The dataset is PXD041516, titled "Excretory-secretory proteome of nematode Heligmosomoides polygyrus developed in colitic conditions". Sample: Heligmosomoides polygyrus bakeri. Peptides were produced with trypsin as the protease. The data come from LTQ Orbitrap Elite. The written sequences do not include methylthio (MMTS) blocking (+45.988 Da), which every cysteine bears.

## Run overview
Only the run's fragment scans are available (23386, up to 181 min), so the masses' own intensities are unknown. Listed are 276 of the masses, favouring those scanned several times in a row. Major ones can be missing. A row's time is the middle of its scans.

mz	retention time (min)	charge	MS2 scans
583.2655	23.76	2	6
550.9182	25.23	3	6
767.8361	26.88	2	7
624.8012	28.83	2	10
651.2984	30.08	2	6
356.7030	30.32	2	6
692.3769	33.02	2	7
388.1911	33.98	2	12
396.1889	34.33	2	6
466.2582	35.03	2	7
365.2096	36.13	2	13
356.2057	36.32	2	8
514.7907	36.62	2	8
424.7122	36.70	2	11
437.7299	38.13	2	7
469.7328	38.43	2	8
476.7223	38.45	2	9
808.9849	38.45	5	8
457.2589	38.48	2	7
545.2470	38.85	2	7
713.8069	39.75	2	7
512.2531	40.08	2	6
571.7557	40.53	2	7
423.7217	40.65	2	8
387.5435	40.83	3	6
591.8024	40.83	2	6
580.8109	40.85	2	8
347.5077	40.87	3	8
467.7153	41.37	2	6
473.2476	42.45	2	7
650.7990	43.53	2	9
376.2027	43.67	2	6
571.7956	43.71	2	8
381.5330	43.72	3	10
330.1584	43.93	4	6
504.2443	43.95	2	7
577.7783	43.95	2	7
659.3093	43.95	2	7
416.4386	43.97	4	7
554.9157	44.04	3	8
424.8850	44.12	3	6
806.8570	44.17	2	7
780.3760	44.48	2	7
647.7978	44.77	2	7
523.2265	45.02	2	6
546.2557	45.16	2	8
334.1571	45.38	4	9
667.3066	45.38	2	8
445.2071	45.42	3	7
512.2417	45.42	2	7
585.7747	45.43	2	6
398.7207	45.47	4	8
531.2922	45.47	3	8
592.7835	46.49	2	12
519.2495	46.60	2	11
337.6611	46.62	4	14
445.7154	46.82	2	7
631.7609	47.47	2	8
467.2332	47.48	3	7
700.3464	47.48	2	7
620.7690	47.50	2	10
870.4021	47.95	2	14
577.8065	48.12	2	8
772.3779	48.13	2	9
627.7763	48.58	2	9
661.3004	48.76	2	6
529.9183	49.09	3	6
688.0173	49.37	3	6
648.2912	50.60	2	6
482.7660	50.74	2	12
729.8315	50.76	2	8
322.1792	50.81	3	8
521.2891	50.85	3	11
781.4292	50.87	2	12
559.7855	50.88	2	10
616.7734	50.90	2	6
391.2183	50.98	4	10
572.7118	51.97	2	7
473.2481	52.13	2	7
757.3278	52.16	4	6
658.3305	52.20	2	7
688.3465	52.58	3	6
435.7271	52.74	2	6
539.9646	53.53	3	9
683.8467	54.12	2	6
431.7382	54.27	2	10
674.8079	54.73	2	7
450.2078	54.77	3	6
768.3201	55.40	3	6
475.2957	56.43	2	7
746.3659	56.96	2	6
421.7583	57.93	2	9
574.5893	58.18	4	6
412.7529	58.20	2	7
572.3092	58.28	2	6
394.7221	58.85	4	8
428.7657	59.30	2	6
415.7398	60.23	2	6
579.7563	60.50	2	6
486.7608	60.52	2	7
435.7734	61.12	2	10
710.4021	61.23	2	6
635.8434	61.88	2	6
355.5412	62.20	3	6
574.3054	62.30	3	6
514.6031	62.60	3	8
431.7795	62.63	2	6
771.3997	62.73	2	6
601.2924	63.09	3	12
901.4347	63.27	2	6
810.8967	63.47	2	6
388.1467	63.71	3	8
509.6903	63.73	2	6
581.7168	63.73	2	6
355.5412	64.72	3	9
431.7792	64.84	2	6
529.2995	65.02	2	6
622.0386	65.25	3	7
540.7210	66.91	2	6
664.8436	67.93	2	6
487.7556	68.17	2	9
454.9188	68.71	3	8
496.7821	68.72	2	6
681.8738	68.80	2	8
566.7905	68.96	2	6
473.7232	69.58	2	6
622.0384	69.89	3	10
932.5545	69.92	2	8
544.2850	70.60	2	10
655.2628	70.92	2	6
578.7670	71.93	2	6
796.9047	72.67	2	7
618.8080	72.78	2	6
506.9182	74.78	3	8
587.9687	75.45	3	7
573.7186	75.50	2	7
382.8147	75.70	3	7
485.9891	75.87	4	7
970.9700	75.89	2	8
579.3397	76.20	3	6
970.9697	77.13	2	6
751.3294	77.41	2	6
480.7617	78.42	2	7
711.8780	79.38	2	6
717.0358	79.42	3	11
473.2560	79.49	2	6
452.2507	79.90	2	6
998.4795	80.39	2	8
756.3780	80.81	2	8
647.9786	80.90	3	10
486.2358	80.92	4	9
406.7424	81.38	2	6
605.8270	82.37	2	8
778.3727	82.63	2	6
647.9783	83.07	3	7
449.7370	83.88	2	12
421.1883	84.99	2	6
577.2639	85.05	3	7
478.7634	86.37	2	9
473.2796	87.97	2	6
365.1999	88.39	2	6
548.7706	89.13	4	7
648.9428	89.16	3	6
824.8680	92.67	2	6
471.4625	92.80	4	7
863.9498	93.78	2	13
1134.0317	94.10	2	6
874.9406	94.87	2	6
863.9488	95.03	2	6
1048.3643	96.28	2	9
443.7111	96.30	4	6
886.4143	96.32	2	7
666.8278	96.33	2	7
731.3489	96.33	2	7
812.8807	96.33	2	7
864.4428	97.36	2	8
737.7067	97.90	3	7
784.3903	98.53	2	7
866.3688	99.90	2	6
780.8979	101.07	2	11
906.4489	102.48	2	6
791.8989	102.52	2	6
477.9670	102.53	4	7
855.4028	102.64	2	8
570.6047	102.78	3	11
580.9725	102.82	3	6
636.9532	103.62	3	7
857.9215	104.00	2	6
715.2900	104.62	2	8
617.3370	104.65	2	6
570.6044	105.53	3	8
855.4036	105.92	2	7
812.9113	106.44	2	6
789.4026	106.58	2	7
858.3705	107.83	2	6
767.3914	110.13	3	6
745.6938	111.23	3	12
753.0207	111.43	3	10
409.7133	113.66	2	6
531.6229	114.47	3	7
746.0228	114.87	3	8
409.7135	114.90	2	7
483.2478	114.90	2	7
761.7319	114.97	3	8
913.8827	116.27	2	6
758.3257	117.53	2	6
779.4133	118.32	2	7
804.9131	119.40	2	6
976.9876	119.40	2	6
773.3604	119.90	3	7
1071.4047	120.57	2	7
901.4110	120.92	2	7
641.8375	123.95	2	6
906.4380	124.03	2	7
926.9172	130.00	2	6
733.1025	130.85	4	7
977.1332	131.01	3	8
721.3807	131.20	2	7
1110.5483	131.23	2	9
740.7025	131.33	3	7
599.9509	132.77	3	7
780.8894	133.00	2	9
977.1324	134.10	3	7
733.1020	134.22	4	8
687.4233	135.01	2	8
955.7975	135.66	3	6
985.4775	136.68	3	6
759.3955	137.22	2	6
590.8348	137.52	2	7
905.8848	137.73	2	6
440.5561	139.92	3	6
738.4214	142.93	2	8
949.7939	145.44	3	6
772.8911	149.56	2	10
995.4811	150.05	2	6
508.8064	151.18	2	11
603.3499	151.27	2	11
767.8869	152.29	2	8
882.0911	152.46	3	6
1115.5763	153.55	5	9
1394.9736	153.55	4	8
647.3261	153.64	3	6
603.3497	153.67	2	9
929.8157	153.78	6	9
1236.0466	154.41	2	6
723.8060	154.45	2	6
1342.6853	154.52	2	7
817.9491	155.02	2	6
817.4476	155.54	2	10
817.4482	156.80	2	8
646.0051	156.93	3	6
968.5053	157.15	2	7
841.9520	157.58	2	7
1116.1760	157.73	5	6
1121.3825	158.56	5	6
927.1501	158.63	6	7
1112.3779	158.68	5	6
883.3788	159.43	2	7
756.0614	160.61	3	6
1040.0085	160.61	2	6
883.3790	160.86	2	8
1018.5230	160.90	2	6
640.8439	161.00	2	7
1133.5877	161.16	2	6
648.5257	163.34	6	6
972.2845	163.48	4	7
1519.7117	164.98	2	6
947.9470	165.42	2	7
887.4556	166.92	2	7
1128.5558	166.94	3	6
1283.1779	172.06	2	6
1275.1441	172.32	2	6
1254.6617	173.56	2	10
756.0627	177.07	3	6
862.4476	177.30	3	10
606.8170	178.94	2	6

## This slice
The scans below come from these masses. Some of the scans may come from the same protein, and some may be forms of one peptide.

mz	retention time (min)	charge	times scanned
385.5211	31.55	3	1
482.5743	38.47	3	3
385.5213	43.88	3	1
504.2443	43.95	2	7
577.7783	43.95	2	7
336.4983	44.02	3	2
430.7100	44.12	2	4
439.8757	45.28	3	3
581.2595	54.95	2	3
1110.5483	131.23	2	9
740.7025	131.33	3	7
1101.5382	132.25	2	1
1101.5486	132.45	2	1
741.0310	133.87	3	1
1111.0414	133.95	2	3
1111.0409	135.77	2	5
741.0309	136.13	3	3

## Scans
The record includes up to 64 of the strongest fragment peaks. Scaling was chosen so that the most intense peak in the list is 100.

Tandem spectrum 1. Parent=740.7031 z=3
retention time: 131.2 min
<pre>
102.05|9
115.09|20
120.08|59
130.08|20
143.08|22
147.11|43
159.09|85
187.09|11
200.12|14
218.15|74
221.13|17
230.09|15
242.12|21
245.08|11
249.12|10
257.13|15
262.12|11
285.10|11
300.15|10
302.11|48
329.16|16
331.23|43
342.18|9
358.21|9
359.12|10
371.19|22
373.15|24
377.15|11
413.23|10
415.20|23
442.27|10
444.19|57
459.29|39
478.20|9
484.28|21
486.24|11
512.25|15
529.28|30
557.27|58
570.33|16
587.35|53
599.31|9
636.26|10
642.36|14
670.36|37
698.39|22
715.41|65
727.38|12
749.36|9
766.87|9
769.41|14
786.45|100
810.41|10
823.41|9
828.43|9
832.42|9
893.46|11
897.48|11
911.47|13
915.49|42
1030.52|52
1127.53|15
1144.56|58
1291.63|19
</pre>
Ranked matches:
  AAWDLLGTTFNDEAQQQLAK 99%
Fragment ions:
147.11 y1
218.15 y2
331.23 y3
459.29 y4
587.35 y5
715.41 y6
358.21 y6^2+
786.45 y7
915.49 y8
1030.52 y9
1144.56 y10
1291.63 y11
832.42 y15^2+
143.08 b2
329.16 b3
444.19 b4
557.27 b5
670.36 b6
727.38 b7
828.43 b8
442.27 y4-NH3
570.33 y5-NH3
698.39 y6-NH3
769.41 y7-NH3
897.48 y8-H2O
1127.53 y10-NH3
766.87 y14-H2O^2+
823.41 y15-H2O^2+
810.41 b8-H2O
911.47 b9-H2O
115.09 a2
529.28 a5
642.36 a6
221.13 int(TF-CO)
245.08 int(DE)
249.12 int(TF)
257.13 int(QQ)
262.12 int(FN)
302.11 int(WD)
359.12 int(NDE)
415.20 int(WDL)
478.20 int(TFND)
486.24 int(AWDL)
102.05 immonium E
120.08 immonium F
159.09 immonium W

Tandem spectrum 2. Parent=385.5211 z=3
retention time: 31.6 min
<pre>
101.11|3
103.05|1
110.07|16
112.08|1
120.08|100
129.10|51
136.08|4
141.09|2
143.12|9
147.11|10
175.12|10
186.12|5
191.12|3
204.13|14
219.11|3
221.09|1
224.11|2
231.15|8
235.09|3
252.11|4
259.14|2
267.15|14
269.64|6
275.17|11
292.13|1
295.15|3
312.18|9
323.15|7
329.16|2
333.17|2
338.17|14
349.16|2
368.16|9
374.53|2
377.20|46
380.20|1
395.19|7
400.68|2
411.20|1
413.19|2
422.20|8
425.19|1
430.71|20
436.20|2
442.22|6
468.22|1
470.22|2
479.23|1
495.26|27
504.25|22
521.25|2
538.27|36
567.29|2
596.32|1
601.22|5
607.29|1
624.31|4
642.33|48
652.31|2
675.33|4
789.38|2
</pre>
Ranked matches:
  FFANHPEHR 99%
Fragment ions:
175.12 y1
312.18 y2
538.27 y4
269.64 y4^2+
675.33 y5
338.17 y5^2+
789.38 y6
395.19 y6^2+
430.71 y7^2+
504.25 y8^2+
295.15 b2
422.20 b7^2+
521.25 y4-NH3
329.16 y5-H2O^2+
349.16 b6-NH3^2+
413.19 b7-H2O^2+
267.15 a2
323.15 int(ANH)
470.22 int(FANH)
110.07 immonium H
120.08 immonium F

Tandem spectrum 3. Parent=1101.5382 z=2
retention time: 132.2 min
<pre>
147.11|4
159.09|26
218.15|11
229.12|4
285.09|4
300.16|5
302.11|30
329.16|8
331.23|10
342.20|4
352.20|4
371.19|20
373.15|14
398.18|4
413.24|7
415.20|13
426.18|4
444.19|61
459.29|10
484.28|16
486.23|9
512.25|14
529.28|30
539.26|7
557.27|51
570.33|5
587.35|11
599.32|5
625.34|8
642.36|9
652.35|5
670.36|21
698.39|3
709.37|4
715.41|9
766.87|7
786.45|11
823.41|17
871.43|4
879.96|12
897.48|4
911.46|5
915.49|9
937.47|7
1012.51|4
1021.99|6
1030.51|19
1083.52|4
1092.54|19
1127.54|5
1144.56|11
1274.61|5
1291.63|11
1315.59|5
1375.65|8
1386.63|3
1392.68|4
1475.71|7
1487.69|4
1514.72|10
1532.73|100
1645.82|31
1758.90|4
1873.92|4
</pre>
Against scan 1, this peptide measures about 18.03 Da lighter. Shared peaks include scan 1's y4, y5, y6, y7, y8, y9, y10 and y11. Moved by the same mass, divided by the ion's charge: that scan's y15^2+ to 823.41.
Ranked matches:
  AAWDLLGT(-h2o)TFNDEAQQQLAK 90%
Fragment ions:
147.11 y1
218.15 y2
331.23 y3
459.29 y4
587.35 y5
715.41 y6
786.45 y7
915.49 y8
1030.51 y9
1144.56 y10
1291.63 y11
1392.68 y12
1475.71 y13
1532.73 y14
766.87 y14^2+
1645.82 y15
823.41 y15^2+
1758.90 y16
879.96 y16^2+
1873.92 y17
937.47 y17^2+
329.16 b3
444.19 b4
557.27 b5
670.36 b6
911.46 b9
1487.69 b14
570.33 y5-NH3
698.39 y6-NH3
897.48 y8-H2O
1012.51 y9-H2O
1127.54 y10-NH3
1274.61 y11-NH3
1375.65 y12-NH3
1514.72 y14-H2O
871.43 y16-NH3^2+
1021.99 y18-NH3^2+
426.18 b4-H2O
539.26 b5-H2O
652.35 b6-H2O
709.37 b7-H2O
529.28 a5
642.36 a6
1092.54 precursor-H2O^2+
229.12 int(DL)
302.11 int(WD)
342.20 int(DLL)
373.15 int(AWD)
415.20 int(WDL)
486.23 int(AWDL)
159.09 immonium W

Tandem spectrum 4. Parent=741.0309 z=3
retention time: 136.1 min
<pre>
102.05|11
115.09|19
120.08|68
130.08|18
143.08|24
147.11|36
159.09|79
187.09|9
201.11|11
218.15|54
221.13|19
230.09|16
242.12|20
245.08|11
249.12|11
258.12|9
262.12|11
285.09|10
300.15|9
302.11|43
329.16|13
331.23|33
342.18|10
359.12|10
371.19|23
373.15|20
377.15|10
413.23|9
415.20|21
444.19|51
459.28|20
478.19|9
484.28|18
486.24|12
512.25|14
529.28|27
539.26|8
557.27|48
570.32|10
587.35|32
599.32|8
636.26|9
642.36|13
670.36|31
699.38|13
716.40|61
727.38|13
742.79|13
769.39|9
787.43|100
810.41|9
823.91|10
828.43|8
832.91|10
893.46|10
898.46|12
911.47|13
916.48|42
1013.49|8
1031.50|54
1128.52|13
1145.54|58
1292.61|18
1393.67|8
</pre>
Against scan 1, this peptide measures about 0.98 Da heavier. Recurring here: scan 1's b5, b6, b7, b8, y1, y2, y3 and y5. Moved by the same mass: that scan's y6 to 716.40, y7 to 787.43, y8 to 916.48, y9 to 1031.50, y10 to 1145.54.
Ranked matches:
  AAWDLLGTTFNDEAQ(deam)QQLAK 85%
  AAWDLLGTTFNDEAQQ(deam)QLAK 10%
  AAWDLLGTTFNDEAQQQ(deam)LAK 5%
Positional isomers that this scan does not fully resolve.
Fragment ions for the leading candidate:
147.11 y1
218.15 y2
331.23 y3
587.35 y5
716.40 y6
787.43 y7
916.48 y8
1031.50 y9
1145.54 y10
1292.61 y11
1393.67 y12
832.91 y15^2+
143.08 b2
329.16 b3
444.19 b4
557.27 b5
670.36 b6
727.38 b7
828.43 b8
570.32 y5-NH3
699.38 y6-NH3
898.46 y8-H2O
1013.49 y9-H2O
1128.52 y10-NH3
823.91 y15-H2O^2+
539.26 b5-H2O
810.41 b8-H2O
911.47 b9-H2O
115.09 a2
529.28 a5
642.36 a6
221.13 int(TF-CO)
245.08 int(DE)
249.12 int(TF)
258.12 int(AW)
262.12 int(FN)
302.11 int(WD)
359.12 int(NDE)
373.15 int(AWD)
377.15 int(FND)
415.20 int(WDL)
478.19 int(TFND)
102.05 immonium E
120.08 immonium F
159.09 immonium W

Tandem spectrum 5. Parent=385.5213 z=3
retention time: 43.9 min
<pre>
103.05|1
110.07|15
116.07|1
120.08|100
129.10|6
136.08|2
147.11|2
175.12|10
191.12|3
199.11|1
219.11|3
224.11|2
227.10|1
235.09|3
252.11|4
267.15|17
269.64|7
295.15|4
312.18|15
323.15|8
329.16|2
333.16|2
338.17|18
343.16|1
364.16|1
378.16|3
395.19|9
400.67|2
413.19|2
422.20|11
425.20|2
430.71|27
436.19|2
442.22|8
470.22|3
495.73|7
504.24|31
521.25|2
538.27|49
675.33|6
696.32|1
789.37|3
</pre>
The same precursor as scan 2, but 12 min later. Shared peaks include that scan's y4, y4^2+, y5, y5^2+, y6, y6^2+, y7^2+ and y8^2+.
Ranked matches:
  FFANHPEHR 99%
Fragment ions:
175.12 y1
312.18 y2
538.27 y4
269.64 y4^2+
675.33 y5
338.17 y5^2+
789.37 y6
395.19 y6^2+
430.71 y7^2+
504.24 y8^2+
295.15 b2
422.20 b7^2+
521.25 y4-NH3
329.16 y5-H2O^2+
495.73 y8-NH3^2+
696.32 b6-H2O
413.19 b7-H2O^2+
267.15 a2
191.12 int(FA-CO)
219.11 int(FA)
227.10 int(PE)
323.15 int(ANH)
333.16 int(FAN)
364.16 int(HPE)
470.22 int(FANH)
110.07 immonium H
120.08 immonium F

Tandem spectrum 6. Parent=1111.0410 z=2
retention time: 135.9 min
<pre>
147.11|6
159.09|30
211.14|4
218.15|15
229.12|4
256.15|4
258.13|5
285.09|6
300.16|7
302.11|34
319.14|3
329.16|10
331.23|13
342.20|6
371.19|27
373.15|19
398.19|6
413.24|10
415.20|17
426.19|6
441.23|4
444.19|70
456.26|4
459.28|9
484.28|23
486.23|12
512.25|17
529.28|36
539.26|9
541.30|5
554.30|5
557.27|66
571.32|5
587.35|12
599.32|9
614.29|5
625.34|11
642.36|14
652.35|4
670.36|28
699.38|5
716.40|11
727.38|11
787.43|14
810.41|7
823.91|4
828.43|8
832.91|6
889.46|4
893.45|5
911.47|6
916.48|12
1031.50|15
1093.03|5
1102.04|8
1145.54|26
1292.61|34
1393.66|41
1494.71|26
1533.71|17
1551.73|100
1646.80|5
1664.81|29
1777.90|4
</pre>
Same neutral mass as scan 4, at another charge and at about the same time. Recurring here: that scan's y6, y7, y8, y9, y10, y11, y12 and y15^2+.
Ranked matches:
  AAWDLLGTTFNDEAQ(deam)QQLAK 95%
Fragment ions:
147.11 y1
218.15 y2
331.23 y3
587.35 y5
716.40 y6
787.43 y7
916.48 y8
1031.50 y9
1145.54 y10
1292.61 y11
1393.66 y12
1494.71 y13
1551.73 y14
1664.81 y15
832.91 y15^2+
1777.90 y16
889.46 y16^2+
329.16 b3
444.19 b4
557.27 b5
670.36 b6
727.38 b7
828.43 b8
1533.71 y14-H2O
1646.80 y15-H2O
823.91 y15-H2O^2+
539.26 b5-H2O
652.35 b6-H2O
810.41 b8-H2O
911.47 b9-H2O
529.28 a5
642.36 a6
699.38 a7
1102.04 precursor-H2O^2+
229.12 int(DL)
258.13 int(AW)
302.11 int(WD)
342.20 int(DLL)
373.15 int(AWD)
415.20 int(WDL)
486.23 int(AWDL)
159.09 immonium W

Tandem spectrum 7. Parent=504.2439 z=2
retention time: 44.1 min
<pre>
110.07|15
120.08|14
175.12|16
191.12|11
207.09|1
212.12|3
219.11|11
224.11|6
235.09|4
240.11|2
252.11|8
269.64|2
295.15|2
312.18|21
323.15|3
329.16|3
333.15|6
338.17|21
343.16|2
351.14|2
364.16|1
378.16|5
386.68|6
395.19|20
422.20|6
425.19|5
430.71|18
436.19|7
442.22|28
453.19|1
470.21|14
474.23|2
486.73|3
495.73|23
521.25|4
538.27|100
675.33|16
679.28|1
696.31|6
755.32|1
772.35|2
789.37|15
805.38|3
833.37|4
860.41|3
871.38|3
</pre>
Relative to scan 2, this peptide measures about 147.07 Da lighter. The peaks in common include scan 2's y2, y4, y4^2+, y5, y5^2+, y6, y6^2+ and y7^2+.
Ranked matches:
  FANHPEHR 99%
Fragment ions:
175.12 y1
312.18 y2
538.27 y4
269.64 y4^2+
675.33 y5
338.17 y5^2+
789.37 y6
395.19 y6^2+
860.41 y7
430.71 y7^2+
219.11 b2
333.15 b3
470.21 b4
696.31 b6
833.37 b7
295.15 y2-NH3
521.25 y4-NH3
329.16 y5-H2O^2+
772.35 y6-NH3
386.68 y6-NH3^2+
422.20 y7-NH3^2+
453.19 b4-NH3
679.28 b6-NH3
191.12 a2
442.22 a4
805.38 a7
495.73 precursor-NH3^2+
224.11 int(NH-CO)
252.11 int(NH)
323.15 int(ANH)
364.16 int(HPE)
110.07 immonium H
120.08 immonium F

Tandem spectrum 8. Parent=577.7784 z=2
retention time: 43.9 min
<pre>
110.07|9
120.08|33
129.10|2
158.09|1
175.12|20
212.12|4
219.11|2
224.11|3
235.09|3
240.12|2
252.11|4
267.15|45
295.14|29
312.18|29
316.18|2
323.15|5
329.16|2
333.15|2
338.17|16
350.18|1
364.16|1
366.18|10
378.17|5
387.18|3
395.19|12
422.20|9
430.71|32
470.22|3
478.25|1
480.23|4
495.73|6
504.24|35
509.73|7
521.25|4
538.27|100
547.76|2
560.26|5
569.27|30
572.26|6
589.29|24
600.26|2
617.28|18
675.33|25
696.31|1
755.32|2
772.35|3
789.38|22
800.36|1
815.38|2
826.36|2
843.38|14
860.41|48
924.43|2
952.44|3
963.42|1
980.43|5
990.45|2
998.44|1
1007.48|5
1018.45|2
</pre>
Same neutral mass as scan 5, at another charge and at about the same time. Shared peaks include that scan's y2, y4, y5, y5^2+, y6, y6^2+, y7^2+ and y8^2+.
Ranked matches:
  FFANHPEHR 99%
Fragment ions:
175.12 y1
312.18 y2
538.27 y4
675.33 y5
338.17 y5^2+
789.38 y6
395.19 y6^2+
860.41 y7
430.71 y7^2+
1007.48 y8
504.24 y8^2+
295.14 b2
366.18 b3
480.23 b4
617.28 b5
843.38 b7
422.20 b7^2+
980.43 b8
158.09 y1-NH3
521.25 y4-NH3
329.16 y5-H2O^2+
772.35 y6-NH3
990.45 y8-NH3
495.73 y8-NH3^2+
600.26 b5-NH3
826.36 b7-NH3
963.42 b8-NH3
267.15 a2
589.29 a5
952.44 a8
569.27 precursor-NH3^2+
219.11 int(FA)
224.11 int(NH-CO)
252.11 int(NH)
323.15 int(ANH)
333.15 int(FAN)
364.16 int(HPE)
470.22 int(FANH)
110.07 immonium H
120.08 immonium F

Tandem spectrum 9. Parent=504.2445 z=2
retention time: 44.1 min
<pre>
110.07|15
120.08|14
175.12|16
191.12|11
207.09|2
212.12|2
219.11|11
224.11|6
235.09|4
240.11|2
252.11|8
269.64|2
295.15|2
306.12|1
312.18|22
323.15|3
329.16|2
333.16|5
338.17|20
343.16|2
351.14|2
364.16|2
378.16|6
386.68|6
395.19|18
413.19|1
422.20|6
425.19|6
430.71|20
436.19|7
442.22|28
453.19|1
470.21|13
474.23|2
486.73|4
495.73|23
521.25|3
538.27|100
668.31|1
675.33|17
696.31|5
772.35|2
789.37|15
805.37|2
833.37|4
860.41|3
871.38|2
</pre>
Same precursor as scan 7 and at about the same time. Shared peaks include scan 7's y4, y4^2+, y5, y5^2+, y6, y6^2+, y7 and y7^2+.
Ranked matches:
  FANHPEHR 99%
Fragment ions:
175.12 y1
312.18 y2
538.27 y4
269.64 y4^2+
675.33 y5
338.17 y5^2+
789.37 y6
395.19 y6^2+
860.41 y7
430.71 y7^2+
219.11 b2
333.16 b3
470.21 b4
696.31 b6
833.37 b7
295.15 y2-NH3
521.25 y4-NH3
329.16 y5-H2O^2+
772.35 y6-NH3
386.68 y6-NH3^2+
422.20 y7-NH3^2+
453.19 b4-NH3
191.12 a2
442.22 a4
668.31 a6
805.37 a7
495.73 precursor-NH3^2+
224.11 int(NH-CO)
252.11 int(NH)
323.15 int(ANH)
364.16 int(HPE)
110.07 immonium H
120.08 immonium F

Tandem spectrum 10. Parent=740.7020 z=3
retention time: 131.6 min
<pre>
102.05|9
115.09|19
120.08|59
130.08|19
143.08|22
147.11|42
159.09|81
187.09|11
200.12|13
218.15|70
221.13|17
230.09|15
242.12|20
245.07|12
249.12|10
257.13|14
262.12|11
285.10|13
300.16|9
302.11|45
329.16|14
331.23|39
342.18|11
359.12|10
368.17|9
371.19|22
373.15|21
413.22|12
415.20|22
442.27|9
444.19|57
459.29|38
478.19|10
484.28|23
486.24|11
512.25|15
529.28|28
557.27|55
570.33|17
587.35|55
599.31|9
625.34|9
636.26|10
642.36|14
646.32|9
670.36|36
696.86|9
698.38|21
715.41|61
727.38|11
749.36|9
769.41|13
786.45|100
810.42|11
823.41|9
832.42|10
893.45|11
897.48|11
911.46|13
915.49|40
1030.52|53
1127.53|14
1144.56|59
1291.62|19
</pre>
Same precursor as scan 1 and at about the same time. Recurring here: that scan's y5, y6, y7, y8, y9, y10, y11 and y15^2+.
Ranked matches:
  AAWDLLGTTFNDEAQQQLAK 99%
Fragment ions:
147.11 y1
218.15 y2
331.23 y3
459.29 y4
587.35 y5
715.41 y6
786.45 y7
915.49 y8
1030.52 y9
1144.56 y10
1291.62 y11
646.32 y11^2+
832.42 y15^2+
143.08 b2
329.16 b3
444.19 b4
557.27 b5
670.36 b6
727.38 b7
442.27 y4-NH3
570.33 y5-NH3
698.38 y6-NH3
897.48 y8-H2O
1127.53 y10-NH3
823.41 y15-H2O^2+
810.42 b8-H2O
911.46 b9-H2O
115.09 a2
529.28 a5
642.36 a6
221.13 int(TF-CO)
245.07 int(DE)
249.12 int(TF)
257.13 int(QQ)
262.12 int(FN)
302.11 int(WD)
359.12 int(NDE)
373.15 int(AWD)
415.20 int(WDL)
478.19 int(TFND)
486.24 int(AWDL)
102.05 immonium E
120.08 immonium F
159.09 immonium W

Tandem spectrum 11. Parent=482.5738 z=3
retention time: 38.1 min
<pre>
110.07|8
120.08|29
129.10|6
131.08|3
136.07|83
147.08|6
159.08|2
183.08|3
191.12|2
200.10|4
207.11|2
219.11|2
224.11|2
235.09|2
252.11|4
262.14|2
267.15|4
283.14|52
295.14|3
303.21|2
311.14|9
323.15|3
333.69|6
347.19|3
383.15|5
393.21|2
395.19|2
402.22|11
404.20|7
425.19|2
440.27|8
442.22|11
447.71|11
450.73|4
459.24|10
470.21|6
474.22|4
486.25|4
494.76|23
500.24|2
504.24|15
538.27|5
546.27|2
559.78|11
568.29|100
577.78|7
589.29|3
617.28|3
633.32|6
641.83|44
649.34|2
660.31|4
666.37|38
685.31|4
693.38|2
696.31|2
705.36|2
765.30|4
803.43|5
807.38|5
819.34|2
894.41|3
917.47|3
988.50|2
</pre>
Ranked matches:
  YFFANHPEHRK 99%
Fragment ions:
303.21 y2
440.27 y3
666.37 y5
333.69 y5^2+
803.43 y6
402.22 y6^2+
917.47 y7
459.24 y7^2+
988.50 y8
494.76 y8^2+
568.29 y9^2+
641.83 y10^2+
311.14 b2
129.10 y1-H2O
649.34 y5-NH3
393.21 y6-H2O^2+
450.73 y7-NH3^2+
486.25 y8-NH3^2+
559.78 y9-NH3^2+
633.32 y10-NH3^2+
283.14 a2
191.12 int(FA-CO)
219.11 int(FA)
224.11 int(NH-CO)
252.11 int(NH)
267.15 int(FF-CO)
295.14 int(FF)
323.15 int(ANH)
470.21 int(FANH)
110.07 immonium H
120.08 immonium F
136.07 immonium Y

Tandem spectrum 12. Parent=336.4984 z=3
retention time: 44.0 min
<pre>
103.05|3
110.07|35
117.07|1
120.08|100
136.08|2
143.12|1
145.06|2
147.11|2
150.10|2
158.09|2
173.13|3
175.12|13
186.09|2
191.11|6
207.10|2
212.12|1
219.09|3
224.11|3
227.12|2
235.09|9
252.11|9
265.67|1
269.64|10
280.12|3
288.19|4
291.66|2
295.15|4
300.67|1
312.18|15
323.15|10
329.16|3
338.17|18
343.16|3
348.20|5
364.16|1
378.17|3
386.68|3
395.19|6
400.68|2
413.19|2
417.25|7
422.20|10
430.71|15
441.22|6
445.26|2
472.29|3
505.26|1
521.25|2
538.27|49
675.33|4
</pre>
The same neutral mass as scan 7, at another charge and at about the same time. The peaks in common include that scan's y1, y2, y4, y4^2+, y5, y5^2+, y6^2+ and y7^2+.
Ranked matches:
  FANHPEHR 99%
Fragment ions:
175.12 y1
312.18 y2
441.22 y3
538.27 y4
269.64 y4^2+
675.33 y5
338.17 y5^2+
395.19 y6^2+
430.71 y7^2+
158.09 y1-NH3
295.15 y2-NH3
521.25 y4-NH3
329.16 y5-H2O^2+
386.68 y6-NH3^2+
422.20 y7-NH3^2+
186.09 int(AN)
323.15 int(ANH)
364.16 int(HPE)
110.07 immonium H
120.08 immonium F

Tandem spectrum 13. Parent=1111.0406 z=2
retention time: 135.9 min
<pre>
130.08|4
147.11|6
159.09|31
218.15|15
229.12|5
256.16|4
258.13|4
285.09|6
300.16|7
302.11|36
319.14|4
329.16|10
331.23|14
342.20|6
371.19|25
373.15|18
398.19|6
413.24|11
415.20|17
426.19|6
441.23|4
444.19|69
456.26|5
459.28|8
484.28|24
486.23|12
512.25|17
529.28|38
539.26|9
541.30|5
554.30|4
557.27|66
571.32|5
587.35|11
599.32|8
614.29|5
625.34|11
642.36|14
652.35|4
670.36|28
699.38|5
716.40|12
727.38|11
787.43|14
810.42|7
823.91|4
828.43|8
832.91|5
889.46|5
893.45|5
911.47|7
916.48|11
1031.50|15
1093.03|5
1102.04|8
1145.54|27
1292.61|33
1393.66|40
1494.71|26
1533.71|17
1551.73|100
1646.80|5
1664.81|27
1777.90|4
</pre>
The same precursor as scan 6 and at about the same time. Shared peaks include scan 6's y11, y12, y13, y14, y15, y15^2+, y16 and y16^2+.
Ranked matches:
  AAWDLLGTTFNDEAQ(deam)QQLAK 95%
Fragment ions:
147.11 y1
218.15 y2
331.23 y3
587.35 y5
716.40 y6
787.43 y7
916.48 y8
1031.50 y9
1145.54 y10
1292.61 y11
1393.66 y12
1494.71 y13
1551.73 y14
1664.81 y15
832.91 y15^2+
1777.90 y16
889.46 y16^2+
329.16 b3
444.19 b4
557.27 b5
670.36 b6
727.38 b7
828.43 b8
1533.71 y14-H2O
1646.80 y15-H2O
823.91 y15-H2O^2+
539.26 b5-H2O
652.35 b6-H2O
810.42 b8-H2O
911.47 b9-H2O
529.28 a5
642.36 a6
699.38 a7
1102.04 precursor-H2O^2+
229.12 int(DL)
258.13 int(AW)
302.11 int(WD)
342.20 int(DLL)
373.15 int(AWD)
415.20 int(WDL)
486.23 int(AWDL)
159.09 immonium W

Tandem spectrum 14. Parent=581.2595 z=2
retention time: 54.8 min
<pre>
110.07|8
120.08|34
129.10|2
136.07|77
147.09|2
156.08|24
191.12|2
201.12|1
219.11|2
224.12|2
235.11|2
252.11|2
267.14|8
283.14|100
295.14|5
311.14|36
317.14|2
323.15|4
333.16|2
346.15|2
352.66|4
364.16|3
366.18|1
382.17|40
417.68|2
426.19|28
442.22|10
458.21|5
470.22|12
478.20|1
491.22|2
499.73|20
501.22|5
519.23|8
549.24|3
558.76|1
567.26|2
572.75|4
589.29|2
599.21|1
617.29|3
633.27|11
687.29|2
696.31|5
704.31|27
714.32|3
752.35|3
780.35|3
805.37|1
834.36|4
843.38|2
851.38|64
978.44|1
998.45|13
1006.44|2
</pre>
Relative to scan 11, this peptide measures about 284.20 Da lighter. The peaks in common include scan 11's b2. Shifted by that mass, divided by the ion's charge: scan 11's y3 to 156.08 (y1 here), y5 to 382.17 (y3 here), y6 to 519.23 (y4 here), y7 to 633.27 (y5 here), y7^2+ to 317.14 (y5^2+ here).
Ranked matches:
  YFFANHPEH 99%
Fragment ions:
156.08 y1
382.17 y3
519.23 y4
633.27 y5
317.14 y5^2+
704.31 y6
352.66 y6^2+
851.38 y7
426.19 y7^2+
998.45 y8
499.73 y8^2+
311.14 b2
458.21 b3
780.35 b6
1006.44 b8
364.16 y3-H2O
501.22 y4-H2O
687.29 y6-NH3
834.36 y7-NH3
417.68 y7-NH3^2+
491.22 y8-NH3^2+
283.14 a2
752.35 a6
978.44 a8
572.75 precursor-NH3^2+
191.12 int(FA-CO)
219.11 int(FA)
224.12 int(NH-CO)
252.11 int(NH)
323.15 int(ANH)
333.16 int(FAN)
366.18 int(FFA)
470.22 int(FANH)
478.20 int(NHPE)
110.07 immonium H
120.08 immonium F
136.07 immonium Y

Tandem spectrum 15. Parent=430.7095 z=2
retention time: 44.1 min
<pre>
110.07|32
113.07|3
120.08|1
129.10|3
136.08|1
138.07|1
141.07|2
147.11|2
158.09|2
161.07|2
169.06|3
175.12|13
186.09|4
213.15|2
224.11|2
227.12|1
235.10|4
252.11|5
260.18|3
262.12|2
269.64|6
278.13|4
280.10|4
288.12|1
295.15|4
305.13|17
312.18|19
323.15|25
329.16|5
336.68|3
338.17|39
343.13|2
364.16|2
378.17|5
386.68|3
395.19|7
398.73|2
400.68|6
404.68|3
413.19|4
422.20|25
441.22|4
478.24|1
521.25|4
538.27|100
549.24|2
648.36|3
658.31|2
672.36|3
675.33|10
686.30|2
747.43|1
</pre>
Compared with scan 7, this peptide measures about 147.07 Da lighter. The peaks in common include that scan's y1, y2, y4, y4^2+, y5, y5^2+ and y6^2+. Moved by the same mass: scan 7's b3 to 186.09 (b2 here), b4 to 323.15 (b3 here), b6 to 549.24 (b5 here), b7 to 686.30 (b6 here).
Ranked matches:
  ANHPEHR 99%
Fragment ions:
175.12 y1
312.18 y2
441.22 y3
538.27 y4
269.64 y4^2+
675.33 y5
338.17 y5^2+
395.19 y6^2+
186.09 b2
323.15 b3
549.24 b5
686.30 b6
521.25 y4-NH3
658.31 y5-NH3
329.16 y5-H2O^2+
386.68 y6-NH3^2+
169.06 b2-NH3
305.13 b3-H2O
158.09 a2
295.15 a3
422.20 precursor-NH3^2+
364.16 int(HPE)
110.07 immonium H

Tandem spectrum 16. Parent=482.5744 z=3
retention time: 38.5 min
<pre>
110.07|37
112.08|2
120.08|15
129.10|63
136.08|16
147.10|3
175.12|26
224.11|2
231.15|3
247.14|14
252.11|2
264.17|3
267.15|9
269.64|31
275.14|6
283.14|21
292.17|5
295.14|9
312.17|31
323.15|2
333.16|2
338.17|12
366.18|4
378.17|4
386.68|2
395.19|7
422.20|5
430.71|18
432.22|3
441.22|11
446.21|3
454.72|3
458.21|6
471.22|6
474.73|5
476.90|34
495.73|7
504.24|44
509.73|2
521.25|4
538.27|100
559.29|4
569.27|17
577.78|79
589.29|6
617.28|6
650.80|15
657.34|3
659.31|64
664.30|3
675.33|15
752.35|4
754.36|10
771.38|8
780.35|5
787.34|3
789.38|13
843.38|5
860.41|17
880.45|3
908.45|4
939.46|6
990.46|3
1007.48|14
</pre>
Against scan 8, this peptide measures about 291.16 Da heavier. The peaks in common include scan 8's y5, y5^2+, y6, y6^2+, y7, y7^2+, y8 and y8^2+. Moved by the same mass: that scan's b3 to 657.34 (b5 here), b4 to 771.38 (b6 here), b5 to 908.45 (b7 here).
Ranked matches:
  KYFFANHPEHR 99%
Fragment ions:
175.12 y1
441.22 y3
538.27 y4
269.64 y4^2+
675.33 y5
338.17 y5^2+
789.38 y6
395.19 y6^2+
860.41 y7
430.71 y7^2+
1007.48 y8
504.24 y8^2+
577.78 y9^2+
659.31 y10^2+
292.17 b2
657.34 b5
771.38 b6
908.45 b7
454.72 b7^2+
521.25 y4-NH3
386.68 y6-NH3^2+
843.38 y7-NH3
422.20 y7-NH3^2+
990.46 y8-NH3
495.73 y8-NH3^2+
650.80 y10-NH3^2+
275.14 b2-NH3
754.36 b6-NH3
446.21 b7-NH3^2+
264.17 a2
880.45 a7
476.90 precursor-NH3^3+
224.11 int(NH-CO)
252.11 int(NH)
267.15 int(FF-CO)
295.14 int(FF)
323.15 int(ANH)
333.16 int(FAN)
366.18 int(FFA)
458.21 int(YFF)
110.07 immonium H
120.08 immonium F
136.08 immonium Y

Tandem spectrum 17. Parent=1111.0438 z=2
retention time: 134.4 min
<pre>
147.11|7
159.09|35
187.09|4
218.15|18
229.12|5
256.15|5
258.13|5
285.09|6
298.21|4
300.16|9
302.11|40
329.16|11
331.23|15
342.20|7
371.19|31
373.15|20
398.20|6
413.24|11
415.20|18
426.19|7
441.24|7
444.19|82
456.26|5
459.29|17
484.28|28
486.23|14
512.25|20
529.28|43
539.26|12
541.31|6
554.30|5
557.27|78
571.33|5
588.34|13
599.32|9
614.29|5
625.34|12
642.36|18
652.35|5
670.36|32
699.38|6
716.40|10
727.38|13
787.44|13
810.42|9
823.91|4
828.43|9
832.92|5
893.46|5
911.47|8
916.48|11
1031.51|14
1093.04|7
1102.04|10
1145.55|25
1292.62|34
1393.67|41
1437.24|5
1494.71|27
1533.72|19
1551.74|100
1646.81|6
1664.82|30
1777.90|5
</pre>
Same neutral mass as scan 4, at another charge, but 2 min earlier. A modification may sit on another residue here, which would move the fragments between the two sites. Recurring here: that scan's y6, y7, y8, y9, y10, y11, y12 and y15^2+.
Ranked matches:
  AAWDLLGTTFNDEAQQ(deam)QLAK 95%
Fragment ions:
147.11 y1
218.15 y2
331.23 y3
459.29 y4
588.34 y5
716.40 y6
787.44 y7
916.48 y8
1031.51 y9
1145.55 y10
1292.62 y11
1393.67 y12
1494.71 y13
1551.74 y14
1664.82 y15
832.92 y15^2+
1777.90 y16
329.16 b3
444.19 b4
557.27 b5
670.36 b6
727.38 b7
828.43 b8
1533.72 y14-H2O
1646.81 y15-H2O
823.91 y15-H2O^2+
539.26 b5-H2O
652.35 b6-H2O
810.42 b8-H2O
911.47 b9-H2O
529.28 a5
642.36 a6
699.38 a7
1102.04 precursor-H2O^2+
229.12 int(DL)
258.13 int(AW)
302.11 int(WD)
342.20 int(DLL)
371.19 int(Q(deam)QL)
373.15 int(AWD)
415.20 int(WDL)
159.09 immonium W

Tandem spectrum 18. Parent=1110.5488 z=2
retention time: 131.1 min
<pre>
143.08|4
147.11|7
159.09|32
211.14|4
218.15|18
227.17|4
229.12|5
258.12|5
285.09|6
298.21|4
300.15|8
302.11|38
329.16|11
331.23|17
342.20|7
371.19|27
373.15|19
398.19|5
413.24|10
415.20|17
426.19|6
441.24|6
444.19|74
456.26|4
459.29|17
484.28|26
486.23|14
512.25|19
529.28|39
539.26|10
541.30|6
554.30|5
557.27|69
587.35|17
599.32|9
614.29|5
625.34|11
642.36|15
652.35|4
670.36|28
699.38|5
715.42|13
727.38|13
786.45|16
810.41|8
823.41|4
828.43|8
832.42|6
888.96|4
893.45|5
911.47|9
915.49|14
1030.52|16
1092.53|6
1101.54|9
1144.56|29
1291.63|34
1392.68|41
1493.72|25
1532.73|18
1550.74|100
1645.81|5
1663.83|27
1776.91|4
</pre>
Same neutral mass as scan 10, at another charge and at about the same time. The peaks in common include that scan's y4, y5, y7, y8, y9, y10, y11 and y15^2+.
Ranked matches:
  AAWDLLGTTFNDEAQQQLAK 99%
Fragment ions:
147.11 y1
218.15 y2
331.23 y3
459.29 y4
587.35 y5
786.45 y7
915.49 y8
1030.52 y9
1144.56 y10
1291.63 y11
1392.68 y12
1493.72 y13
1550.74 y14
1663.83 y15
832.42 y15^2+
1776.91 y16
888.96 y16^2+
143.08 b2
329.16 b3
444.19 b4
557.27 b5
670.36 b6
727.38 b7
828.43 b8
1532.73 y14-H2O
1645.81 y15-H2O
823.41 y15-H2O^2+
539.26 b5-H2O
652.35 b6-H2O
810.41 b8-H2O
911.47 b9-H2O
529.28 a5
642.36 a6
699.38 a7
1101.54 precursor-H2O^2+
227.17 int(LL)
229.12 int(DL)
258.12 int(AW)
302.11 int(WD)
342.20 int(DLL)
373.15 int(AWD)
415.20 int(WDL)
441.24 int(QQLA)
486.23 int(AWDL)
159.09 immonium W

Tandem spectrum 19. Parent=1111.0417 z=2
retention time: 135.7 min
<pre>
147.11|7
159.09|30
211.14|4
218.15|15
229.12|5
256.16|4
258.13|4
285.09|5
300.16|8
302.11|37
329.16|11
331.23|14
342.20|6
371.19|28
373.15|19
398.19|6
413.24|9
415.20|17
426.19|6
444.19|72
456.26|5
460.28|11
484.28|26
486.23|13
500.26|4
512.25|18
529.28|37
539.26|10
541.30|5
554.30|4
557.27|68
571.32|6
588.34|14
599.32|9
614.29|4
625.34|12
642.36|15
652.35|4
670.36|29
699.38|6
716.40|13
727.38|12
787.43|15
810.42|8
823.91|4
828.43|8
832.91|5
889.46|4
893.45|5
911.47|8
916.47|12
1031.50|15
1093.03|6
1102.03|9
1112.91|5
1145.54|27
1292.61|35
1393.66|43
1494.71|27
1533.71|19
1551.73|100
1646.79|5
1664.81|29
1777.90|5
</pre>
Same precursor as scan 6 and at about the same time. A modification may sit on another residue here, which would move the fragments between the two sites. Recurring here: that scan's y11, y12, y13, y14, y15, y15^2+, y16 and y16^2+.
Ranked matches:
  AAWDLLGTTFNDEAQQQ(deam)LAK 98%
Fragment ions:
147.11 y1
218.15 y2
331.23 y3
460.28 y4
588.34 y5
716.40 y6
787.43 y7
916.47 y8
1031.50 y9
1145.54 y10
1292.61 y11
1393.66 y12
1494.71 y13
1551.73 y14
1664.81 y15
832.91 y15^2+
1777.90 y16
889.46 y16^2+
329.16 b3
444.19 b4
557.27 b5
670.36 b6
727.38 b7
828.43 b8
1533.71 y14-H2O
1646.79 y15-H2O
823.91 y15-H2O^2+
539.26 b5-H2O
652.35 b6-H2O
810.42 b8-H2O
911.47 b9-H2O
529.28 a5
642.36 a6
699.38 a7
1102.03 precursor-H2O^2+
229.12 int(DL)
302.11 int(WD)
342.20 int(DLL)
371.19 int(QQ(deam)L)
373.15 int(AWD)
415.20 int(WDL)
486.23 int(AWDL)
159.09 immonium W

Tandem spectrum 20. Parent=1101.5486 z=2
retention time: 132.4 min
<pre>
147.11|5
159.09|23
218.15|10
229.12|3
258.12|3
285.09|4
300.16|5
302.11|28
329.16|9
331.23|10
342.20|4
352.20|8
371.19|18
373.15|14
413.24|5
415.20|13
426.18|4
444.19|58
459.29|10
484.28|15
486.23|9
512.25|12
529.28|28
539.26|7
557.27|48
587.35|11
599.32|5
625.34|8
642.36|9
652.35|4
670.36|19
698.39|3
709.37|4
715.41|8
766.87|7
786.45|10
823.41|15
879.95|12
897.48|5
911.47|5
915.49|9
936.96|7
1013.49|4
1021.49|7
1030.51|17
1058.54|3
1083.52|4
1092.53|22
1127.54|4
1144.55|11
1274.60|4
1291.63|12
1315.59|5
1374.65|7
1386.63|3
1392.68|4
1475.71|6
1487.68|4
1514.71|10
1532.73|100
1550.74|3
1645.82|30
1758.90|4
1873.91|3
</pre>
Same precursor as scan 3 and at about the same time. Shared peaks include scan 3's y13, y14, y14^2+, y15, y15^2+, y16, y16^2+ and y17.
Ranked matches:
  AAWDLLGT(-h2o)TFNDEAQQQLAK 70%
  AAWDLLGTT(-h2o)FNDEAQQQLAK 20%
Positional isomers that this scan does not fully resolve.
Fragment ions for the leading candidate:
147.11 y1
218.15 y2
331.23 y3
459.29 y4
587.35 y5
715.41 y6
786.45 y7
915.49 y8
1030.51 y9
1144.55 y10
1291.63 y11
1392.68 y12
1475.71 y13
1532.73 y14
766.87 y14^2+
1645.82 y15
823.41 y15^2+
1758.90 y16
879.95 y16^2+
1873.91 y17
329.16 b3
444.19 b4
557.27 b5
670.36 b6
911.47 b9
1058.54 b10
1487.68 b14
698.39 y6-NH3
897.48 y8-H2O
1013.49 y9-NH3
1127.54 y10-NH3
1274.60 y11-NH3
1374.65 y12-H2O
1514.71 y14-H2O
1021.49 y18-H2O^2+
426.18 b4-H2O
539.26 b5-H2O
652.35 b6-H2O
709.37 b7-H2O
529.28 a5
642.36 a6
1092.53 precursor-H2O^2+
229.12 int(DL)
258.12 int(AW)
302.11 int(WD)
342.20 int(DLL)
373.15 int(AWD)
415.20 int(WDL)
486.23 int(AWDL)
159.09 immonium W

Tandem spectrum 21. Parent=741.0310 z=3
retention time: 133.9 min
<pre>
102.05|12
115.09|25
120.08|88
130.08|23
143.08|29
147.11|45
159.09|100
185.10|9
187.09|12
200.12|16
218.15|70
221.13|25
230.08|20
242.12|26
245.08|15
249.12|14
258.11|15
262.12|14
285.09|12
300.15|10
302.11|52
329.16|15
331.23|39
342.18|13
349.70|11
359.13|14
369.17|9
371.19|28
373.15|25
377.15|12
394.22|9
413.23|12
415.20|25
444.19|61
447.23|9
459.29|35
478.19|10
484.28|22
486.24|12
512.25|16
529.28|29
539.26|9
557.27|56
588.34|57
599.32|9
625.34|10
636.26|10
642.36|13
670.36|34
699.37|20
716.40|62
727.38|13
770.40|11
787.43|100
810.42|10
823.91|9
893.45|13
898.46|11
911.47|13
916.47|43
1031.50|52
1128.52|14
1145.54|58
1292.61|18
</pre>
The same precursor as scan 4, but 2 min earlier. A modification may sit on another residue here, which would move the fragments between the two sites. Recurring here: that scan's y2, y3, y6, y7, y8, y9, y10 and y11.
Ranked matches:
  AAWDLLGTTFNDEAQQ(deam)QLAK 85%
  AAWDLLGTTFNDEAQQQ(deam)LAK 10%
Positional isomers that this scan does not fully resolve.
Fragment ions for the leading candidate:
147.11 y1
218.15 y2
331.23 y3
588.34 y5
716.40 y6
787.43 y7
394.22 y7^2+
916.47 y8
1031.50 y9
1145.54 y10
1292.61 y11
143.08 b2
329.16 b3
444.19 b4
557.27 b5
670.36 b6
727.38 b7
699.37 y6-NH3
770.40 y7-NH3
898.46 y8-H2O
1128.52 y10-NH3
823.91 y15-H2O^2+
539.26 b5-H2O
810.42 b8-H2O
911.47 b9-H2O
115.09 a2
529.28 a5
642.36 a6
221.13 int(TF-CO)
245.08 int(DE)
249.12 int(TF)
262.12 int(FN)
302.11 int(WD)
371.19 int(Q(deam)QL)
373.15 int(AWD)
415.20 int(WDL)
478.19 int(TFND)
486.24 int(AWDL)
102.05 immonium E
120.08 immonium F
159.09 immonium W

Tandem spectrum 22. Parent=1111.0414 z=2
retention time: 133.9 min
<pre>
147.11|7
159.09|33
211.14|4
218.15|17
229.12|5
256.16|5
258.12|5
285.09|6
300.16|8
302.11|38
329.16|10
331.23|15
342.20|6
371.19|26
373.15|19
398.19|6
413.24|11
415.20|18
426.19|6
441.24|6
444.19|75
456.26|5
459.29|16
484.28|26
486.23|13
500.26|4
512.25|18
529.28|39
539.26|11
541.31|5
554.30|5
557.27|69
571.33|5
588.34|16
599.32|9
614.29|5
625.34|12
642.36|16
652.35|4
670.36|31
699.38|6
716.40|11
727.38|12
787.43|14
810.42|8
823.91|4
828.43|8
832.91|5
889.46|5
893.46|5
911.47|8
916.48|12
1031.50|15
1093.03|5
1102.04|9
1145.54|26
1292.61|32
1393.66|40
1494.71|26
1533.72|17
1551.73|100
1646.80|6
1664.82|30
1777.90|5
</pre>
Same precursor as scan 19, but 2 min earlier. A modification may sit on another residue here, which would move the fragments between the two sites. Shared peaks include that scan's y11, y12, y13, y14, y15, y15^2+, y16 and y16^2+.
Ranked matches:
  AAWDLLGTTFNDEAQQ(deam)QLAK 95%
Fragment ions:
147.11 y1
218.15 y2
331.23 y3
459.29 y4
588.34 y5
716.40 y6
787.43 y7
916.48 y8
1031.50 y9
1145.54 y10
1292.61 y11
1393.66 y12
1494.71 y13
1551.73 y14
1664.82 y15
832.91 y15^2+
1777.90 y16
889.46 y16^2+
329.16 b3
444.19 b4
557.27 b5
670.36 b6
727.38 b7
828.43 b8
1533.72 y14-H2O
1646.80 y15-H2O
823.91 y15-H2O^2+
539.26 b5-H2O
652.35 b6-H2O
810.42 b8-H2O
911.47 b9-H2O
529.28 a5
642.36 a6
699.38 a7
1102.04 precursor-H2O^2+
229.12 int(DL)
258.12 int(AW)
302.11 int(WD)
342.20 int(DLL)
371.19 int(Q(deam)QL)
373.15 int(AWD)
415.20 int(WDL)
159.09 immonium W

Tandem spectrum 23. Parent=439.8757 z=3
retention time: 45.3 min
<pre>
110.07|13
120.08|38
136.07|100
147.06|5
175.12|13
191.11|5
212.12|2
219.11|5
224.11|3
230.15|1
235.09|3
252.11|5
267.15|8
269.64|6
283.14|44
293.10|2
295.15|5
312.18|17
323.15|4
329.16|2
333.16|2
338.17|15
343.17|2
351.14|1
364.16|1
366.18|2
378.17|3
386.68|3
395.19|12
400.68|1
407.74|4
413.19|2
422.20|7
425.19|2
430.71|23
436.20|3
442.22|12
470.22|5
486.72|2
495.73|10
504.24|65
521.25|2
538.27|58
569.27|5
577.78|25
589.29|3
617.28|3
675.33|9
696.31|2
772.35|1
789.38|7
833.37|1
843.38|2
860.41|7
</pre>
Compared with scan 11, this peptide measures about 128.09 Da lighter. Moved by the same mass, divided by the ion's charge: scan 11's y2 to 175.12 (y1 here), y3 to 312.18 (y2 here), y5 to 538.27 (y4 here), y5^2+ to 269.64 (y4^2+ here), y6 to 675.33 (y5 here).
Ranked matches:
  YFFANHPEHR 99%
Fragment ions:
175.12 y1
312.18 y2
538.27 y4
269.64 y4^2+
675.33 y5
338.17 y5^2+
789.38 y6
395.19 y6^2+
860.41 y7
430.71 y7^2+
504.24 y8^2+
577.78 y9^2+
521.25 y4-NH3
329.16 y5-H2O^2+
772.35 y6-NH3
386.68 y6-NH3^2+
843.38 y7-NH3
422.20 y7-NH3^2+
495.73 y8-NH3^2+
569.27 y9-NH3^2+
283.14 a2
267.15 int(FF-CO)
295.15 int(FF)
323.15 int(ANH)
333.16 int(FAN)
364.16 int(HPE)
366.18 int(FFA)
470.22 int(FANH)
110.07 immonium H
120.08 immonium F
136.07 immonium Y

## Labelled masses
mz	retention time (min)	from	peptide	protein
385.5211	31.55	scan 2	FFANHPEHR	GLOBIN domain-containing protein (A0A183GH14)
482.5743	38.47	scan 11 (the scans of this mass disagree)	YFFANHPEHRK	GLOBIN domain-containing protein (A0A183GH14)
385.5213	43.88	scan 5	FFANHPEHR	GLOBIN domain-containing protein (A0A183GH14)
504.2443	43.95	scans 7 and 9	FANHPEHR	GLOBIN domain-containing protein (A0A183GH14)
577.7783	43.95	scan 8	FFANHPEHR	GLOBIN domain-containing protein (A0A183GH14)
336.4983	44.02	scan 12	FANHPEHR	GLOBIN domain-containing protein (A0A183GH14)
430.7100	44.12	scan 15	ANHPEHR	GLOBIN domain-containing protein (A0A183GH14)
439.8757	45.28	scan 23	YFFANHPEHR	GLOBIN domain-containing protein (A0A183GH14)
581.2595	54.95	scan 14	YFFANHPEH	GLOBIN domain-containing protein (A0A183GH14)
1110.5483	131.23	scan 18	AAWDLLGTTFNDEAQQQLAK	GLOBIN domain-containing protein (A0A183GH14)
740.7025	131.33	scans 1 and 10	AAWDLLGTTFNDEAQQQLAK	GLOBIN domain-containing protein (A0A183GH14)
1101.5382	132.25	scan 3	AAWDLLGT(-h2o)TFNDEAQQQLAK	GLOBIN domain-containing protein (A0A183GH14)
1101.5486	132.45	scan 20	AAWDLLGT(-h2o)TFNDEAQQQLAK (site uncertain)	GLOBIN domain-containing protein (A0A183GH14)
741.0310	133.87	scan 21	AAWDLLGTTFNDEAQQ(deam)QLAK (site uncertain)	GLOBIN domain-containing protein (A0A183GH14)
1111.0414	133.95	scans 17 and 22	AAWDLLGTTFNDEAQQ(deam)QLAK	GLOBIN domain-containing protein (A0A183GH14)
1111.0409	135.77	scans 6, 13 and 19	AAWDLLGTTFNDEAQQQ(deam)LAK	GLOBIN domain-containing protein (A0A183GH14)
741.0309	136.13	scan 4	AAWDLLGTTFNDEAQ(deam)QQLAK (site uncertain)	GLOBIN domain-containing protein (A0A183GH14)

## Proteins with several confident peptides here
- Scans 1, 2, 3, 4, 5, 6, 7, 8, 9, 10, 11, 12, 13, 14, 15, 16, 17, 18, 19, 20, 21, 22 and 23: 8 peptides of GLOBIN domain-containing protein (HPBE_LOCUS21819, A0A183GH14). These scans cover residues 55-66 and 154-173 of its 179 residues.